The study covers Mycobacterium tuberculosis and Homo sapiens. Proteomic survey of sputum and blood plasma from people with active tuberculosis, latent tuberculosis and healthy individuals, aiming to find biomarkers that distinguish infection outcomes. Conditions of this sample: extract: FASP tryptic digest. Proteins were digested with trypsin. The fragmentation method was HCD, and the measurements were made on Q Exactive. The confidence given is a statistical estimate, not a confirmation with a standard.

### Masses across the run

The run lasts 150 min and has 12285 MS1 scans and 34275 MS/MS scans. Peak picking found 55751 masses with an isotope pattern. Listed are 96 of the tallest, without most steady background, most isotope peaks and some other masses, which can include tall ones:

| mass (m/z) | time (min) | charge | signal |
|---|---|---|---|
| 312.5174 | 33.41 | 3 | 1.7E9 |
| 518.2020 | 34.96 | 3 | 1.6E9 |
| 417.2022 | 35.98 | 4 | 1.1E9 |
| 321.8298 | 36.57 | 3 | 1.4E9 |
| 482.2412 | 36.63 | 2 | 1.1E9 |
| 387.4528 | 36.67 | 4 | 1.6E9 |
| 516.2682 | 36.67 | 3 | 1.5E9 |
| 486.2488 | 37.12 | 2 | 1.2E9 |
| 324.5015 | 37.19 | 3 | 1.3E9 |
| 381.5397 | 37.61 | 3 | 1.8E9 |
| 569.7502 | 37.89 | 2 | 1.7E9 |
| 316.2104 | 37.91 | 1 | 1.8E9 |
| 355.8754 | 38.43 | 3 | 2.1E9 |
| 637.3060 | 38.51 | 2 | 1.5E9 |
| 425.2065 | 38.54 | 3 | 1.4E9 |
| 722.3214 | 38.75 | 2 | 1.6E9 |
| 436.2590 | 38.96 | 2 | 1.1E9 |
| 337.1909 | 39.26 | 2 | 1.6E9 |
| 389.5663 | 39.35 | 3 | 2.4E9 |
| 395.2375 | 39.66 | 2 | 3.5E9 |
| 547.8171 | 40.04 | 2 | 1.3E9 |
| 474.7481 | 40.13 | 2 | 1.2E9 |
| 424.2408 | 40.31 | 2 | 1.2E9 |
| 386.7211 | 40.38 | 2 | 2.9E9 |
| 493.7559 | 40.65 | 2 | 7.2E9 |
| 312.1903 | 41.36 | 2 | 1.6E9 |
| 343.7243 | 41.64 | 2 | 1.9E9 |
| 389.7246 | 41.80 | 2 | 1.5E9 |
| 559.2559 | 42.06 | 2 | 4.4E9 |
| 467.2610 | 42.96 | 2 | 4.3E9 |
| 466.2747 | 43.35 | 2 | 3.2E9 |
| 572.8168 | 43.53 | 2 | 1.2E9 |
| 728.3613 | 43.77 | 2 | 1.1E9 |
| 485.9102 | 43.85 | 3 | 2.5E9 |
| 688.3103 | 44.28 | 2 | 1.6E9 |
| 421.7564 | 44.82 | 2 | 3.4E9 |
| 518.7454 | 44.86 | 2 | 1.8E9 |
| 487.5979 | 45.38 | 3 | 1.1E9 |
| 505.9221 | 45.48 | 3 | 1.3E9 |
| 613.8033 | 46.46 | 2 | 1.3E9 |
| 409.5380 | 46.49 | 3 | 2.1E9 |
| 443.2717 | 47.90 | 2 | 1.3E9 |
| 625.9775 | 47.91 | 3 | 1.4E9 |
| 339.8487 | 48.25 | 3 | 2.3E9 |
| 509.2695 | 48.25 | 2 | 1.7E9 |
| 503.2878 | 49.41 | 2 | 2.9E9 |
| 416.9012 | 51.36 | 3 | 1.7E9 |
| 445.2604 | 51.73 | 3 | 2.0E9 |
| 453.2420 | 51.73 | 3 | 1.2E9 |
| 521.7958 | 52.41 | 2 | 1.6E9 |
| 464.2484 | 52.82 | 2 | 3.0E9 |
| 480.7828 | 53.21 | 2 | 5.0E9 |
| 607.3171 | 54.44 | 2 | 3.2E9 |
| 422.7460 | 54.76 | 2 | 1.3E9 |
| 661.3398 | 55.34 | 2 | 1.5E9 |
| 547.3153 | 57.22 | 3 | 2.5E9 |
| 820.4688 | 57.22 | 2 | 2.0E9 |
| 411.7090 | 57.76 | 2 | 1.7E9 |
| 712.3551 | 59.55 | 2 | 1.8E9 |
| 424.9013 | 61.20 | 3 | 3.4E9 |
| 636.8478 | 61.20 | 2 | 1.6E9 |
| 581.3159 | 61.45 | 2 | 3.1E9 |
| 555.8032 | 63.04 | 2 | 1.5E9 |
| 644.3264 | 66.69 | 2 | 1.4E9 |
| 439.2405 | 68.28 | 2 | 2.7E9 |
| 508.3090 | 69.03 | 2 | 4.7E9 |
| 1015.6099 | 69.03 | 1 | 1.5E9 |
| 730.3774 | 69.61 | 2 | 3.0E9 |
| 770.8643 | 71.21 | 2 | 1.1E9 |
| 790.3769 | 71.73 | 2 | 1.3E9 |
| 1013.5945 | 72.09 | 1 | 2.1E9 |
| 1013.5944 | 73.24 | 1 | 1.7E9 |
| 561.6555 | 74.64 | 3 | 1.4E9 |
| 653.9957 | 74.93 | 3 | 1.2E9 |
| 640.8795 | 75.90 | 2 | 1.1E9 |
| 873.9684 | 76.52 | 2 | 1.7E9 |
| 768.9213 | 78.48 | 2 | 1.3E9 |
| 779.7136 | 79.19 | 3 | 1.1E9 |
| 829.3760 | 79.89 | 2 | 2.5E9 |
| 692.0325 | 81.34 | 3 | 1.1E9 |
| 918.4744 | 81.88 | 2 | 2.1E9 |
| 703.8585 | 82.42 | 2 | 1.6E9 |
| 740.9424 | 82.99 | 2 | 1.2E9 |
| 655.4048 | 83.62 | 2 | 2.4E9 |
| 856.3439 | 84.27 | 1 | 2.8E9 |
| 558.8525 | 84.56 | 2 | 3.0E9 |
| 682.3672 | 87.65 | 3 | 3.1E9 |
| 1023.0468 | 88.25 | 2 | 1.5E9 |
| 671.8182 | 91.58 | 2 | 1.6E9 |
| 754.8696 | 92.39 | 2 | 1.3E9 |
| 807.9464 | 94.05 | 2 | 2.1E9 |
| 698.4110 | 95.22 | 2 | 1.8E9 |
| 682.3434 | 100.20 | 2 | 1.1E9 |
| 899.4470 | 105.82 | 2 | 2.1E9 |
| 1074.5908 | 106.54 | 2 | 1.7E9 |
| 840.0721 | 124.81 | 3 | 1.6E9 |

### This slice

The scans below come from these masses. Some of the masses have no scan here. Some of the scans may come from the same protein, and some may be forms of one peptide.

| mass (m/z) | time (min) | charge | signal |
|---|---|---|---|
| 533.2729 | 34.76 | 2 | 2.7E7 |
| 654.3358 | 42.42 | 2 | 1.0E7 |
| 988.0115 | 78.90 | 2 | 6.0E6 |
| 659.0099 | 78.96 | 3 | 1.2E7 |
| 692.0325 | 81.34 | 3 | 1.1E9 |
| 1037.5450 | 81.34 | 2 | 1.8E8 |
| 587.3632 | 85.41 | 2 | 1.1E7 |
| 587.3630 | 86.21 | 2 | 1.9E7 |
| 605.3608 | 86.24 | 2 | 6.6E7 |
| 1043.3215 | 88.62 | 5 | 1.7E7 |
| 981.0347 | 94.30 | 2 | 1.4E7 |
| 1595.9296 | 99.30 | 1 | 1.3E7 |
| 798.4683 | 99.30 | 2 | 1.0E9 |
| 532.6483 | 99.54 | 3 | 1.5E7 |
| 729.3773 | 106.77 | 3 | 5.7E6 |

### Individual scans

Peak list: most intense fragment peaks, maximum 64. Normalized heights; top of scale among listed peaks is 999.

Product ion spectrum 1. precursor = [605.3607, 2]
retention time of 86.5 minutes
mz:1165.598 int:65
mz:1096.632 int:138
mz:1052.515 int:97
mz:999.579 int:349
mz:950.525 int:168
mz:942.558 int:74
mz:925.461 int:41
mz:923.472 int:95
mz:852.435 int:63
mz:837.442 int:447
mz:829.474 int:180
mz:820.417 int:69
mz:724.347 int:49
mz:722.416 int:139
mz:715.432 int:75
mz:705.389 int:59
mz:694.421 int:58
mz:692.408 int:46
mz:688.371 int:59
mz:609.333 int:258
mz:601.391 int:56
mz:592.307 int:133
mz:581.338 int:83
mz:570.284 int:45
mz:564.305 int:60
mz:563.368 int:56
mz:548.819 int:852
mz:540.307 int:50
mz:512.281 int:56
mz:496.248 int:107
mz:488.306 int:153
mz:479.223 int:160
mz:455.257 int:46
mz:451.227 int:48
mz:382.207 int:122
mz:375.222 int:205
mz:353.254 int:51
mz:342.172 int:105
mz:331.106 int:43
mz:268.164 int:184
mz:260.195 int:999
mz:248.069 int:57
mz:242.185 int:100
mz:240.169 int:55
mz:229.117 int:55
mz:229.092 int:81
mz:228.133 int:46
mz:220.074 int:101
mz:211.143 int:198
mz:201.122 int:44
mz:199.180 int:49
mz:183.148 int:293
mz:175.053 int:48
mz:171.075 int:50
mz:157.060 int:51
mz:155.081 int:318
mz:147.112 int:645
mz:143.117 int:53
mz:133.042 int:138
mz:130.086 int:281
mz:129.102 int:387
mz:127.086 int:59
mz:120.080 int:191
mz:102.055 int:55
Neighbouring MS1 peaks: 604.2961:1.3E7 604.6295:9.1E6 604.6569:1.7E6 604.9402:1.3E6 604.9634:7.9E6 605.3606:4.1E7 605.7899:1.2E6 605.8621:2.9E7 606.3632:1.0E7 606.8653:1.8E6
Likeliest peptide: IPGLNNIIDIK (prob. 99%)
Protein: BPI fold-containing family A member 1 (BPIFA1, Q9NP55)
Annotation:
127.086,int. PG-CO
129.102,y1-H2O
130.086,y1-NH3
147.112,y1
155.081,int. PG
183.148,a2
201.122,int. ID-CO
211.143,b2
228.133,int. LN
229.092,int. NN
229.117,int. ID
240.169,a3
242.185,y2-H2O
260.195,y2
268.164,b3
375.222,y3
382.207,int. PGLN
455.257,int. LNNI
488.306,y4
496.248,int. PGLNN
540.307,y10-NH3 2+
548.819,y10 2+
581.338,a6
592.307,b6-NH3
601.391,y5
609.333,b6
694.421,a7
705.389,b7-NH3
715.432,y6
722.416,b7
829.474,y7
942.558,y8
950.525,b9
999.579,y9
1096.632,y10

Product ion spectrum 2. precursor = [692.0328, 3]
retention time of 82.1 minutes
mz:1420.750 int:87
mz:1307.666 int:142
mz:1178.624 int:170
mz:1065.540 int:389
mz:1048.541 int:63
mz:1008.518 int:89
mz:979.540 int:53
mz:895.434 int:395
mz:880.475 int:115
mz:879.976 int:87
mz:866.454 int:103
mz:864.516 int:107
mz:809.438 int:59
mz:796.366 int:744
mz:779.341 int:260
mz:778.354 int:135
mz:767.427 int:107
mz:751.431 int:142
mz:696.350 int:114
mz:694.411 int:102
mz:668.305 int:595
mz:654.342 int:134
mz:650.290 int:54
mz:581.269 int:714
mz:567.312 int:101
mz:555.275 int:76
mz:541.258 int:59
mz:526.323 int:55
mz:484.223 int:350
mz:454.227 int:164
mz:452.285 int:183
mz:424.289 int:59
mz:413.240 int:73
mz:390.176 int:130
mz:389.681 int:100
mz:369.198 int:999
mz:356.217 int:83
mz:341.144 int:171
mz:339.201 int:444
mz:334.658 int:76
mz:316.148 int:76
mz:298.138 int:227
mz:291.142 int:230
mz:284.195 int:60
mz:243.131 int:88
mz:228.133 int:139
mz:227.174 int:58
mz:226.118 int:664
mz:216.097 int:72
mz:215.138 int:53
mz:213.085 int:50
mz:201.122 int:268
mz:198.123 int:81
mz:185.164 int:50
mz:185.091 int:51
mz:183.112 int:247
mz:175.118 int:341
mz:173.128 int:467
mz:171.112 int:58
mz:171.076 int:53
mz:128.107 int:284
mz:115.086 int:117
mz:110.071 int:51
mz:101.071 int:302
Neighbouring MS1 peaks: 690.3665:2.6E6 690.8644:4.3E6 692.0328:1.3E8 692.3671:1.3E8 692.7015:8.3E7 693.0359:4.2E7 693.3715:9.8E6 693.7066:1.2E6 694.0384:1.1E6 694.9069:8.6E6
Likeliest peptide: VTDPQLLELGLVQSPDGHR (prob. 99%)
Protein: BPI fold-containing family A member 1 (BPIFA1, Q9NP55)
Annotation:
101.071,imm. Q
110.071,imm. H
171.112,int. LG
173.128,a2
175.118,y1
183.112,b2-H2O
185.091,int. SP
198.123,int. PQ-CO
201.122,b2
213.085,int. DP
215.138,int. LE-CO
216.097,int. QS
226.118,int. PQ
227.174,int. LL
228.133,int. VQ
243.131,int. LE
284.195,int. LGL
291.142,y5 2+
298.138,b3-H2O
316.148,b3
334.658,y6 2+
339.201,int. PQL
341.144,int. DPQ
356.217,int. LLE
369.198,y3
389.681,y7-H2O 2+
390.176,y7-NH3 2+
413.240,int. LELG
452.285,int. PQLL
454.227,int. DPQL
484.223,y4
541.258,b5
654.342,b6
668.305,y6
694.411,int. PQLLEL
767.427,b7
778.354,y7-H2O
779.341,y7-NH3
796.366,y7
879.976,y16 2+
880.475,y16 2+ isotope
895.434,y8
1008.518,y9
1065.540,y10
1178.624,y11
1307.666,y12
1420.750,y13

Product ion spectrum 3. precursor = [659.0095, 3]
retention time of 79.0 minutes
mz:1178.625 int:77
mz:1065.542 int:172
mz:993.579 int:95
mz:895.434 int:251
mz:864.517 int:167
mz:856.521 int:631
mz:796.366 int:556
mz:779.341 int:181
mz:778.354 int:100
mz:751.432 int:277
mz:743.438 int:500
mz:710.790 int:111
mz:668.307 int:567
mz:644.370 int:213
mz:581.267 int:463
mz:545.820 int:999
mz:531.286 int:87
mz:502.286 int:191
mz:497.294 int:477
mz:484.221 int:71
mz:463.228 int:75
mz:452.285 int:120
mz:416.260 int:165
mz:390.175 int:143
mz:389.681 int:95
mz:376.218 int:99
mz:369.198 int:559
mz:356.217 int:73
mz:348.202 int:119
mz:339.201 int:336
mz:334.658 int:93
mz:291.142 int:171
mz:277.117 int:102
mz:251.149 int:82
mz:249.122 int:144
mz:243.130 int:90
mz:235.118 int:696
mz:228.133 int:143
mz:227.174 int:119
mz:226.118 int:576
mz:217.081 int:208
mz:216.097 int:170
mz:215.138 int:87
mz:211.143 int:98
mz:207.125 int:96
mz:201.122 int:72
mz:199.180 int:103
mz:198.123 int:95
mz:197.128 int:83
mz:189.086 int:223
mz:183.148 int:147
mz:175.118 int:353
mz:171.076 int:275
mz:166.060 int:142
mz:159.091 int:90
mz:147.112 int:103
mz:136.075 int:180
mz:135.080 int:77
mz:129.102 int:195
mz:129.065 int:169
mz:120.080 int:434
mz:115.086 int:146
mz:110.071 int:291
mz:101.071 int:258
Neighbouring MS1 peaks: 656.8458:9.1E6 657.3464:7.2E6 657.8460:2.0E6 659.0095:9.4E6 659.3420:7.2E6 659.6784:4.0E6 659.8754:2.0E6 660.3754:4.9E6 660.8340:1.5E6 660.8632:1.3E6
Compared with scan 2, this peptide measures about 99.07 Da lighter. Recurring here: scan 2's y4, y5 2+, y6, y6 2+, y7, y8, y10 and y11. Shifted by that mass: scan 2's b3 to 217.081 (b2 here).
Likeliest peptide: TDPQLLELGLVQSPDGHR (prob. 99%)
Protein: BPI fold-containing family A member 1 (BPIFA1, Q9NP55)
Annotation:
101.071,imm. Q
110.071,imm. H
175.118,y1
189.086,a2
217.081,b2
291.142,y5 2+
334.658,y6 2+
339.201,int. PQL
356.217,int. LLE
369.198,y3
389.681,y7-H2O 2+
390.175,y7-NH3 2+
452.285,int. PQLL
484.221,y4
668.307,y6
778.354,y7-H2O
779.341,y7-NH3
796.366,y7
895.434,y8
1065.542,y10
1178.625,y11

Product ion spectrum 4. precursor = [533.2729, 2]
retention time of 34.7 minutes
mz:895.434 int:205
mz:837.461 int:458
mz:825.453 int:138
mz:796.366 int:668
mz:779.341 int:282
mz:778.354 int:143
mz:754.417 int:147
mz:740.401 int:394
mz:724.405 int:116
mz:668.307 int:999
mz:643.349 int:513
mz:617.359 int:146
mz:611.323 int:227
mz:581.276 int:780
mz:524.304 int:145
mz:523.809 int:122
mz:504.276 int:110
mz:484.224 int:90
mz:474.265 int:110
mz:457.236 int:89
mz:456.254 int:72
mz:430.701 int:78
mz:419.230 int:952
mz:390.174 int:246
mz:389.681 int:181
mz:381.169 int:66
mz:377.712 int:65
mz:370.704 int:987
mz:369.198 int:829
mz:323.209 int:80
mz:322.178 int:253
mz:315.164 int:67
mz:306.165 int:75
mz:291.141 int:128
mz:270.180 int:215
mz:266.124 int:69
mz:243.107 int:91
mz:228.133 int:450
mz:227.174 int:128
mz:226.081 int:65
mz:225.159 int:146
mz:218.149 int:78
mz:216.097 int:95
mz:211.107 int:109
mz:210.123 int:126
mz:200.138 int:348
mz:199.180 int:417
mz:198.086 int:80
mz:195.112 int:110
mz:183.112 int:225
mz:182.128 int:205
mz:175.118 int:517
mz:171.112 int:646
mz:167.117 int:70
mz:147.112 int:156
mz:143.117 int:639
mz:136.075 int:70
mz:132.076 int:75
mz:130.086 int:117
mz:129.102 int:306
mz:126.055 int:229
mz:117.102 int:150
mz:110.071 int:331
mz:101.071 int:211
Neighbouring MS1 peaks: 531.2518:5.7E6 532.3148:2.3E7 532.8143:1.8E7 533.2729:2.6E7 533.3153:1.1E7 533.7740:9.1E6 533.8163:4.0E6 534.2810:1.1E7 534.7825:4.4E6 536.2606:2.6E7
Relative to scan 3, the neutral mass is about 909.48 Da lighter. The peaks in common include scan 3's y1, y3, y4, y5 2+, y6, y7 and y8.
Likeliest peptide: GLVQSPDGHR (prob. 99%)
Protein: BPI fold-containing family A member 1 (BPIFA1, Q9NP55)
Annotation:
101.071,imm. Q
110.071,imm. H
143.117,a2
171.112,b2
175.118,y1
198.086,int. QS-H2O
200.138,int. VQ-CO
216.097,int. QS
228.133,int. VQ
270.180,b3
291.141,y5 2+
315.164,int. VQS
369.198,y3
389.681,y7-H2O 2+
390.174,y7-NH3 2+
484.224,y4
581.276,y5
668.307,y6
778.354,y7-H2O
779.341,y7-NH3
796.366,y7
895.434,y8

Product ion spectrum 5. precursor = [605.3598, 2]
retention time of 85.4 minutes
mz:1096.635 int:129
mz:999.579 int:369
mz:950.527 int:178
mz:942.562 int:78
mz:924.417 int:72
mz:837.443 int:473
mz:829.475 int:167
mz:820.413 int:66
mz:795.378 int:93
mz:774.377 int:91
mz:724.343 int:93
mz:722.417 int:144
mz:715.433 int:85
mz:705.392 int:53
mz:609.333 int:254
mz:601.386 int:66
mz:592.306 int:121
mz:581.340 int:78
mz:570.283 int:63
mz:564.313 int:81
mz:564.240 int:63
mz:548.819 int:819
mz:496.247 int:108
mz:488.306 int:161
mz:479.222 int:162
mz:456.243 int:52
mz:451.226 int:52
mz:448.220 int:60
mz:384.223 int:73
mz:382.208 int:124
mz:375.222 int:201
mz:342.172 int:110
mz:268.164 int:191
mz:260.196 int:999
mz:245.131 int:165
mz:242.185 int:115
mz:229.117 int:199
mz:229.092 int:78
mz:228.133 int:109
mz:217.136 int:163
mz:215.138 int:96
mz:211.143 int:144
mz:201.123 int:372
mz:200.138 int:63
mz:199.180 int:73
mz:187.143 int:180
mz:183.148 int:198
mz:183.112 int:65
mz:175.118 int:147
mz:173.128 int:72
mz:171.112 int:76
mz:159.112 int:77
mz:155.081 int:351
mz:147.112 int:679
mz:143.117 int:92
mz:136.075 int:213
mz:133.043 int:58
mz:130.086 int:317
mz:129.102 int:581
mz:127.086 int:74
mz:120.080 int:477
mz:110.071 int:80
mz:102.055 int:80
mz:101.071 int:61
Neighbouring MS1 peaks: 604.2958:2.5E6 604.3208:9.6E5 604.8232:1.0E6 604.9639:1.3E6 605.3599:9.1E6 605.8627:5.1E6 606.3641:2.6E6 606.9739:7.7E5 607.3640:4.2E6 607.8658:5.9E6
The same precursor as scan 1. Shared peaks include that scan's y4, y5, y6, y7, y8, y9, y10 and y10 2+.
Likeliest peptide: IPGLNNIIDIK (prob. 99%)
Protein: BPI fold-containing family A member 1 (BPIFA1, Q9NP55)
Annotation:
127.086,int. PG-CO
129.102,y1-H2O
130.086,y1-NH3
143.117,int. GL-CO
147.112,y1
155.081,int. PG
171.112,int. GL
183.148,a2
200.138,int. LN-CO
201.123,int. ID-CO
211.143,b2
228.133,int. LN
229.092,int. NN
229.117,int. ID
242.185,y2-H2O
260.196,y2
268.164,b3
375.222,y3
382.208,int. PGLN
456.243,int. NIID
488.306,y4
496.247,int. PGLNN
548.819,y10 2+
581.340,a6
592.306,b6-NH3
601.386,y5
609.333,b6
705.392,b7-NH3
715.433,y6
722.417,b7
829.475,y7
942.562,y8
950.527,b9
999.579,y9
1096.635,y10

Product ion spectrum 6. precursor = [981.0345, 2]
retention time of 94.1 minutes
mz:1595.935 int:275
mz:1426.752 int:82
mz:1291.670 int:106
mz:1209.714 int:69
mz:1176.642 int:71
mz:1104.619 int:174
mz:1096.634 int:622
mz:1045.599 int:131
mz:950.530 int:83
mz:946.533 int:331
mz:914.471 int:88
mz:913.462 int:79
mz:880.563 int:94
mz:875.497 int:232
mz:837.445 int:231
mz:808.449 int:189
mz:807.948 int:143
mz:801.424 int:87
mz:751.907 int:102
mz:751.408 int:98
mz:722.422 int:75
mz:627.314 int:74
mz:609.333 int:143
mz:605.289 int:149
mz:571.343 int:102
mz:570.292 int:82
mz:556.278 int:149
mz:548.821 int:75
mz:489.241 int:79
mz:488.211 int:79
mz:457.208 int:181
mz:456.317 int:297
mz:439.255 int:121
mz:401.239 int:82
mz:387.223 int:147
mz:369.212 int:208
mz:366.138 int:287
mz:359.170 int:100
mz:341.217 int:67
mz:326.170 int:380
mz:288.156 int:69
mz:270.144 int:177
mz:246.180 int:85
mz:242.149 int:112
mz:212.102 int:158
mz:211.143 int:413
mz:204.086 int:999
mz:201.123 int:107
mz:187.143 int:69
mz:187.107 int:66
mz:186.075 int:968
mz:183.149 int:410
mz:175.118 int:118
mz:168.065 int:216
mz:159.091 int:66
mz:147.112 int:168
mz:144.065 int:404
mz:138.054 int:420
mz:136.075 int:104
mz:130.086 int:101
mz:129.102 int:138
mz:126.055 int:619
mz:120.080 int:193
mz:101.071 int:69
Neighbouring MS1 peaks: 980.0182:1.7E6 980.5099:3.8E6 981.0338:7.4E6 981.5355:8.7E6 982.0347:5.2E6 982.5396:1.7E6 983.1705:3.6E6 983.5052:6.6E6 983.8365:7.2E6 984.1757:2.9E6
Likeliest peptide: unknown

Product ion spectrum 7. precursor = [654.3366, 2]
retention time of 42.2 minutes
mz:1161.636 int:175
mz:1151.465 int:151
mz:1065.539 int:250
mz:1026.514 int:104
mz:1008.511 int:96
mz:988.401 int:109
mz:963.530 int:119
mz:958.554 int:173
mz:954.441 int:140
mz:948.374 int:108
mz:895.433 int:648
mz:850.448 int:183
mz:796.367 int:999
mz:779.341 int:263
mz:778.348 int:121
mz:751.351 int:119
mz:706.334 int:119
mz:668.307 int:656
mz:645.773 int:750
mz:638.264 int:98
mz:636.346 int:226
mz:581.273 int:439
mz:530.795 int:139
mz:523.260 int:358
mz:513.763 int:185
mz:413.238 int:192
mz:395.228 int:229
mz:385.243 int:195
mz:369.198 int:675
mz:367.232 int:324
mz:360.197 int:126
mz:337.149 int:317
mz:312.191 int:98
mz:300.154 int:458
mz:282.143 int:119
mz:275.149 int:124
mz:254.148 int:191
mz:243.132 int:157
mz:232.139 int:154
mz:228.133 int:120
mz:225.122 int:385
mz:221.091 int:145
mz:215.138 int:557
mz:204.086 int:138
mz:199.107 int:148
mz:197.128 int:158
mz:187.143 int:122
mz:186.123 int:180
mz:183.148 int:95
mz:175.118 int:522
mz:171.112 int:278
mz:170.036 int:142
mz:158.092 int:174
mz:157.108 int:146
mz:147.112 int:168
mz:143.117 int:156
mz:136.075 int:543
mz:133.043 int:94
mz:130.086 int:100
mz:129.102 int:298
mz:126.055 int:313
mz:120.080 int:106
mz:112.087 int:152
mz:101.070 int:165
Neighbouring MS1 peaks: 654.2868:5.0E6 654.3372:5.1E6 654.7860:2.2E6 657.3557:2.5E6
Against scan 4, the neutral mass is about 242.13 Da heavier. Shared peaks include that scan's y1, y3, y5, y6, y7 and y8. Shifted by that mass: scan 4's b2 to 413.238 (b4 here).
Likeliest peptide: ELGLVQSPDGHR (prob. 99%)
Protein: BPI fold-containing family A member 1 (BPIFA1, Q9NP55)
Annotation:
101.070,imm. Q
112.087,imm. R-NH3
143.117,int. LG-CO
157.108,y1-H2O
158.092,y1-NH3
171.112,int. LG
175.118,y1
215.138,a2
225.122,b2-H2O
228.133,int. VQ
243.132,b2
282.143,b3-H2O
300.154,b3
369.198,y3
385.243,a4
395.228,b4-H2O
413.238,b4
581.273,y5
668.307,y6
778.348,y7-H2O
779.341,y7-NH3
796.367,y7
895.433,y8
1008.511,y9
1065.539,y10

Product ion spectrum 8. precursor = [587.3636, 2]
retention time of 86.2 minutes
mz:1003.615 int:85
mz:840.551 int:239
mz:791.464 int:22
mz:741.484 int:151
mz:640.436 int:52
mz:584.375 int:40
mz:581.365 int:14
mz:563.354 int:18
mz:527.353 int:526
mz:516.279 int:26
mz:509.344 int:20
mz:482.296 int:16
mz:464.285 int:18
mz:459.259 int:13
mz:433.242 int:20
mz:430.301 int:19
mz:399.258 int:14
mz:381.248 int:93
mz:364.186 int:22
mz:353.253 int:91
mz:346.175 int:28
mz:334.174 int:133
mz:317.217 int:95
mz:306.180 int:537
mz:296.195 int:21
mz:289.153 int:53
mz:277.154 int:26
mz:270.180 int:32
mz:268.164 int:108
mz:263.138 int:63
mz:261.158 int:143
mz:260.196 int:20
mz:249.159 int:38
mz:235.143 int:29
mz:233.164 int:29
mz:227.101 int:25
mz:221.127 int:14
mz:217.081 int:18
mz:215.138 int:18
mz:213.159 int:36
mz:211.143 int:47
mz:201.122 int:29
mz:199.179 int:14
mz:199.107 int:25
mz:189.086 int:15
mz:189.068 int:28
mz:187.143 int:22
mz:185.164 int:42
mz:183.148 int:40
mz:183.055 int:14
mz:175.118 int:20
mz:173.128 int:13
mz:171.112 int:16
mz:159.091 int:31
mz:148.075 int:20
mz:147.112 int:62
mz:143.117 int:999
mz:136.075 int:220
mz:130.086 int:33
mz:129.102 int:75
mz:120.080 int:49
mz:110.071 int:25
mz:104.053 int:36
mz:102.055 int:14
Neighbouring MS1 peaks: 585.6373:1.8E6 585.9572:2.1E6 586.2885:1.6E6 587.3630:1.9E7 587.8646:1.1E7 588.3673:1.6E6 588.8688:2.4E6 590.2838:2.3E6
Likeliest peptide: (cam)-LYVTIPLGIK (prob. 90%)
Protein: BPI fold-containing family A member 1 (BPIFA1, Q9NP55)
Annotation:
129.102,y1-H2O
130.086,y1-NH3
136.075,imm. Y
143.117,a1
147.112,y1
171.112,b1
173.128,int. VT-CO
183.148,int. IP-CO
187.143,int. TI-CO
201.122,int. VT
211.143,int. IP
215.138,int. TI
235.143,int. YV-CO
260.196,y2
263.138,int. YV
268.164,int. PLG
306.180,a2
317.217,y3
334.174,b2
346.175,int. YVT-H2O
364.186,int. YVT
381.248,int. IPLG
430.301,y4
433.242,b3
516.279,b4-H2O
527.353,y5
640.436,y6
741.484,y7
840.551,y8
1003.615,y9

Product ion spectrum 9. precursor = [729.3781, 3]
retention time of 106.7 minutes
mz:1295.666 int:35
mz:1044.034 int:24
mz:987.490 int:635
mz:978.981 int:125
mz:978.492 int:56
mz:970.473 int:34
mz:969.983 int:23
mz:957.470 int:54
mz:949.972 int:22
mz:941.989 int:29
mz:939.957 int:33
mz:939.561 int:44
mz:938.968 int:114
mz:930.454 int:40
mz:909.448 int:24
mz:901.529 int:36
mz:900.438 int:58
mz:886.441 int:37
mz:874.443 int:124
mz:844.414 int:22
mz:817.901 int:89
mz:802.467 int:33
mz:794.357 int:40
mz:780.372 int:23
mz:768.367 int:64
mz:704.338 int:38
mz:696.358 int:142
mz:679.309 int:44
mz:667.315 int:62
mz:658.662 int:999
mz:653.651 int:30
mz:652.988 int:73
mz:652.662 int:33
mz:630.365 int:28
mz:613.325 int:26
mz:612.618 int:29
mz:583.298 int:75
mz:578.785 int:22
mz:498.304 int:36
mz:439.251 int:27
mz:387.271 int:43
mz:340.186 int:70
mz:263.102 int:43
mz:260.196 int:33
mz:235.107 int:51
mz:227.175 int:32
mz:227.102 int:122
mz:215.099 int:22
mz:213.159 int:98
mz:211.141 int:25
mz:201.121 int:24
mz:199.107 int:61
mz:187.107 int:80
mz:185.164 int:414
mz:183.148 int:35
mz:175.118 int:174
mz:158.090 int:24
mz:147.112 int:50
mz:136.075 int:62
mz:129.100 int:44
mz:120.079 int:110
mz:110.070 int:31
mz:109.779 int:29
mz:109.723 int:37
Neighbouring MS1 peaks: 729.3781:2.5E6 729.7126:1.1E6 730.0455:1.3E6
Likeliest peptide: no reliable match

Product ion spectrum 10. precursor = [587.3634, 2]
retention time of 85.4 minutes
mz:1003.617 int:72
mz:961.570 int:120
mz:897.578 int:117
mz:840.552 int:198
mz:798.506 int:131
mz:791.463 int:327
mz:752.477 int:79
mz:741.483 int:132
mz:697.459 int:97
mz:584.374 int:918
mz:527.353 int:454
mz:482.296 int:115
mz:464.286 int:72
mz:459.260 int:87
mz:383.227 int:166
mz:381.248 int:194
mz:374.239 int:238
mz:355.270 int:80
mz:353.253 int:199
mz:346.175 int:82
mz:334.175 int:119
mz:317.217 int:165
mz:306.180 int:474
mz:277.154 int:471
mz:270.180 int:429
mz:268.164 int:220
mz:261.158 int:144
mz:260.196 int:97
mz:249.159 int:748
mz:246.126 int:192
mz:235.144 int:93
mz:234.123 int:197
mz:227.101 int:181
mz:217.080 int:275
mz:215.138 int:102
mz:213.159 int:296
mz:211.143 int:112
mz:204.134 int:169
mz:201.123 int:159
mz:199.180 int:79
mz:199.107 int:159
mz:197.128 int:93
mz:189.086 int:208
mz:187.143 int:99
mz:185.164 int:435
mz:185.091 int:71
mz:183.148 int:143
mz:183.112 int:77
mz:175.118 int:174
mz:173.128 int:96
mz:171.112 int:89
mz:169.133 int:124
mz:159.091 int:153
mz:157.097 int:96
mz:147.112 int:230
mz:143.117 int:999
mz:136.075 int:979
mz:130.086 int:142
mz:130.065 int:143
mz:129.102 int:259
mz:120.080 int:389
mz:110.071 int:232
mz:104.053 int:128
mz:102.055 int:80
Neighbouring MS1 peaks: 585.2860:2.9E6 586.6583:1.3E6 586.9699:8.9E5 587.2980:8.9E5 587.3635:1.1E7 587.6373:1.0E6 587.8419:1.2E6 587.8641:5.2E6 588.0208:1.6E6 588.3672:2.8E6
Likeliest peptide: (cam)-LYVTIPLGIK (prob. 40%)
Protein: BPI fold-containing family A member 1 (BPIFA1, Q9NP55), if the peptide is right
Annotation:
129.102,y1-H2O
130.086,y1-NH3
136.075,imm. Y
143.117,a1
147.112,y1
171.112,b1
260.196,y2
268.164,int. PLG
306.180,a2
317.217,y3
334.175,b2
381.248,int. IPLG
527.353,y5
741.483,y7
840.552,y8
1003.617,y9

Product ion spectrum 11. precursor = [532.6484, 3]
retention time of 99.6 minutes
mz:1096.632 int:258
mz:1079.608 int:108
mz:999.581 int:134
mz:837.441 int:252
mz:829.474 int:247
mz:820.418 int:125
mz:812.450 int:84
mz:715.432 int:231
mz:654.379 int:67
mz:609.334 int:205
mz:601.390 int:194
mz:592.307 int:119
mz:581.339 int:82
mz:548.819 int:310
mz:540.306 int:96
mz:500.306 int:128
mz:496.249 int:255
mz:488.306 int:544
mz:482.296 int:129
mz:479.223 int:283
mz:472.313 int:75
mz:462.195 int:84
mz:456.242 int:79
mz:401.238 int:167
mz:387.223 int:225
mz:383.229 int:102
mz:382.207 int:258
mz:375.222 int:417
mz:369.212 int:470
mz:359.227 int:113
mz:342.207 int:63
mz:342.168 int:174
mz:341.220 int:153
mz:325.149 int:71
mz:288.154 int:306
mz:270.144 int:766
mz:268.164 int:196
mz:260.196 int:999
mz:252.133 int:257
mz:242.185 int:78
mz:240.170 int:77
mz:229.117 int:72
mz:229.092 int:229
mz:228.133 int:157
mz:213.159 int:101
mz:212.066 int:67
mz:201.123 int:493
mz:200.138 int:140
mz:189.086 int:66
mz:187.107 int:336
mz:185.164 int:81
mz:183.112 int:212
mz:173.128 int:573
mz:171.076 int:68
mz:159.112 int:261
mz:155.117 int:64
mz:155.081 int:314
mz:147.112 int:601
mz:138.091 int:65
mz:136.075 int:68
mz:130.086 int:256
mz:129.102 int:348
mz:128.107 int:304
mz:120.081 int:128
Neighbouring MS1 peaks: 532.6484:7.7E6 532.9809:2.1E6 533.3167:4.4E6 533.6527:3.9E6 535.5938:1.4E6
Relative to scan 1, this peptide measures about 386.22 Da heavier. The peaks in common include scan 1's y3, y4, y5, y6, y7, y9, y10 and y10 2+. Shifted by that mass: that scan's b3 to 654.379 (b7 here).
Likeliest peptide: VTSVIPGLNNIIDIK (prob. 99%)
Protein: BPI fold-containing family A member 1 (BPIFA1, Q9NP55)
Annotation:
129.102,y1-H2O
130.086,y1-NH3
147.112,y1
155.081,int. PG
159.112,int. SV-CO
171.076,int. TS-H2O
173.128,a2
183.112,b2-H2O
185.164,int. VI-CO
187.107,int. SV
189.086,int. TS
200.138,int. LN-CO
201.123,b2
213.159,int. VI
228.133,int. LN
229.092,int. NN
229.117,int. ID
242.185,y2-H2O
260.196,y2
268.164,int. IPG
270.144,b3-H2O
288.154,b3
341.220,int. NII
359.227,a4
369.212,b4-H2O
375.222,y3
382.207,int. PGLN
387.223,b4
401.238,int. TSVI
456.242,int. NIID
472.313,a5
482.296,b5-H2O
488.306,y4
496.249,int. PGLNN
500.306,b5
540.306,y10-NH3 2+
548.819,y10 2+
601.390,y5
609.334,int. PGLNNI
654.379,b7
715.432,y6
812.450,y7-NH3
829.474,y7
999.581,y9
1079.608,y10-NH3
1096.632,y10

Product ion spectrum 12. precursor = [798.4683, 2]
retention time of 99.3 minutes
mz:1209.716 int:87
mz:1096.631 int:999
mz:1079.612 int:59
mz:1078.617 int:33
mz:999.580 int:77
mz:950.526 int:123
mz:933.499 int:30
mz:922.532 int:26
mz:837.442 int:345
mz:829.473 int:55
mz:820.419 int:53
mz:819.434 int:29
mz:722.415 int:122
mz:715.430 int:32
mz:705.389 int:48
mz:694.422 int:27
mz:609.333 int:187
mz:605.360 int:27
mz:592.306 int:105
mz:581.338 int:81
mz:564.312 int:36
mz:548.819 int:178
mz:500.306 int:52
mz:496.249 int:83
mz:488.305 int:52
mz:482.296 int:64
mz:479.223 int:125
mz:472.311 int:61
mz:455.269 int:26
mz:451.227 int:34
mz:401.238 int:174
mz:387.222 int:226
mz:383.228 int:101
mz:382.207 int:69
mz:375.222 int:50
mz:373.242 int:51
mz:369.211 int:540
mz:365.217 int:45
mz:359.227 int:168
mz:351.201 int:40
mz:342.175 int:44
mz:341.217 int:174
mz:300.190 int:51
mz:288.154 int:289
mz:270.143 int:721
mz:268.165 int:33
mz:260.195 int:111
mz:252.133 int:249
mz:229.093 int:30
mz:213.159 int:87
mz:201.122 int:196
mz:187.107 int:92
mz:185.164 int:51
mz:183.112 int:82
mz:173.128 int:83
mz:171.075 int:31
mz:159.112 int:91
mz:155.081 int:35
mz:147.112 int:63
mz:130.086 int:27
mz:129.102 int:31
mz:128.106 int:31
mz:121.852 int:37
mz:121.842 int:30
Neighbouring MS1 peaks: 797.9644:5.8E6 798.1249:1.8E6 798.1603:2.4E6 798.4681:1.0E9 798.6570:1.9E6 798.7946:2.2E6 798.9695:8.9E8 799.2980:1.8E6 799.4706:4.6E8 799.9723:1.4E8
The same neutral mass as scan 11, at another charge and at about the same time. Recurring here: scan 11's y2, y3, y4, y6, y7, y9, y10 and y10 2+.
Likeliest peptide: VTSVIPGLNNIIDIK (prob. 99%)
Protein: BPI fold-containing family A member 1 (BPIFA1, Q9NP55)
Annotation:
129.102,y1-H2O
130.086,y1-NH3
147.112,y1
155.081,int. PG
159.112,int. SV-CO
173.128,a2
183.112,b2-H2O
185.164,int. VI-CO
187.107,int. SV
201.122,b2
213.159,int. VI
229.093,int. NN
260.195,y2
268.165,int. IPG
270.143,b3-H2O
288.154,b3
300.190,int. SVI
341.217,int. NII
342.175,int. LNN
359.227,a4
369.211,b4-H2O
375.222,y3
382.207,int. PGLN
387.222,b4
401.238,int. TSVI
472.311,a5
482.296,b5-H2O
488.305,y4
496.249,int. PGLNN
500.306,b5
548.819,y10 2+
605.360,y11 2+
609.333,int. PGLNNI
715.430,y6
829.473,y7
999.580,y9
1078.617,y10-H2O
1079.612,y10-NH3
1096.631,y10
1209.716,y11

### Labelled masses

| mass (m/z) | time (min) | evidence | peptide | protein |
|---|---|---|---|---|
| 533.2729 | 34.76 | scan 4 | GLVQSPDGHR | BPIFA1 |
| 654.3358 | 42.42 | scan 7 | ELGLVQSPDGHR | BPIFA1 |
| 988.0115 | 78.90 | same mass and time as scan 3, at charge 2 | TDPQLLELGLVQSPDGHR | BPIFA1 |
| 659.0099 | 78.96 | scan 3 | TDPQLLELGLVQSPDGHR | BPIFA1 |
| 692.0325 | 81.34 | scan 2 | VTDPQLLELGLVQSPDGHR | BPIFA1 |
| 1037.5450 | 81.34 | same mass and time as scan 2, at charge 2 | VTDPQLLELGLVQSPDGHR | BPIFA1 |
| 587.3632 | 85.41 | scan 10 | (cam)-LYVTIPLGIK (only a guess) | BPIFA1, if the peptide is right |
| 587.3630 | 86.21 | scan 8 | (cam)-LYVTIPLGIK | BPIFA1 |
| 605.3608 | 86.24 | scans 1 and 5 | IPGLNNIIDIK | BPIFA1 |
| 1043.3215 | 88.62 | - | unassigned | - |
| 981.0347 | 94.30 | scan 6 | unassigned | - |
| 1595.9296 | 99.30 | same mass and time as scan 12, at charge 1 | VTSVIPGLNNIIDIK | BPIFA1 |
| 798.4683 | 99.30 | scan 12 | VTSVIPGLNNIIDIK | BPIFA1 |
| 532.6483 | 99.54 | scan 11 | VTSVIPGLNNIIDIK | BPIFA1 |
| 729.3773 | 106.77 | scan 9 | unassigned | - |

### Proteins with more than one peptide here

- Scans 1, 2, 3, 4, 5, 7, 8, 11 and 12: 7 peptides of BPI fold-containing family A member 1 (BPIFA1, Q9NP55). These scans cover residues 95-138 of its 256 residues. Scan 10 may belong here too.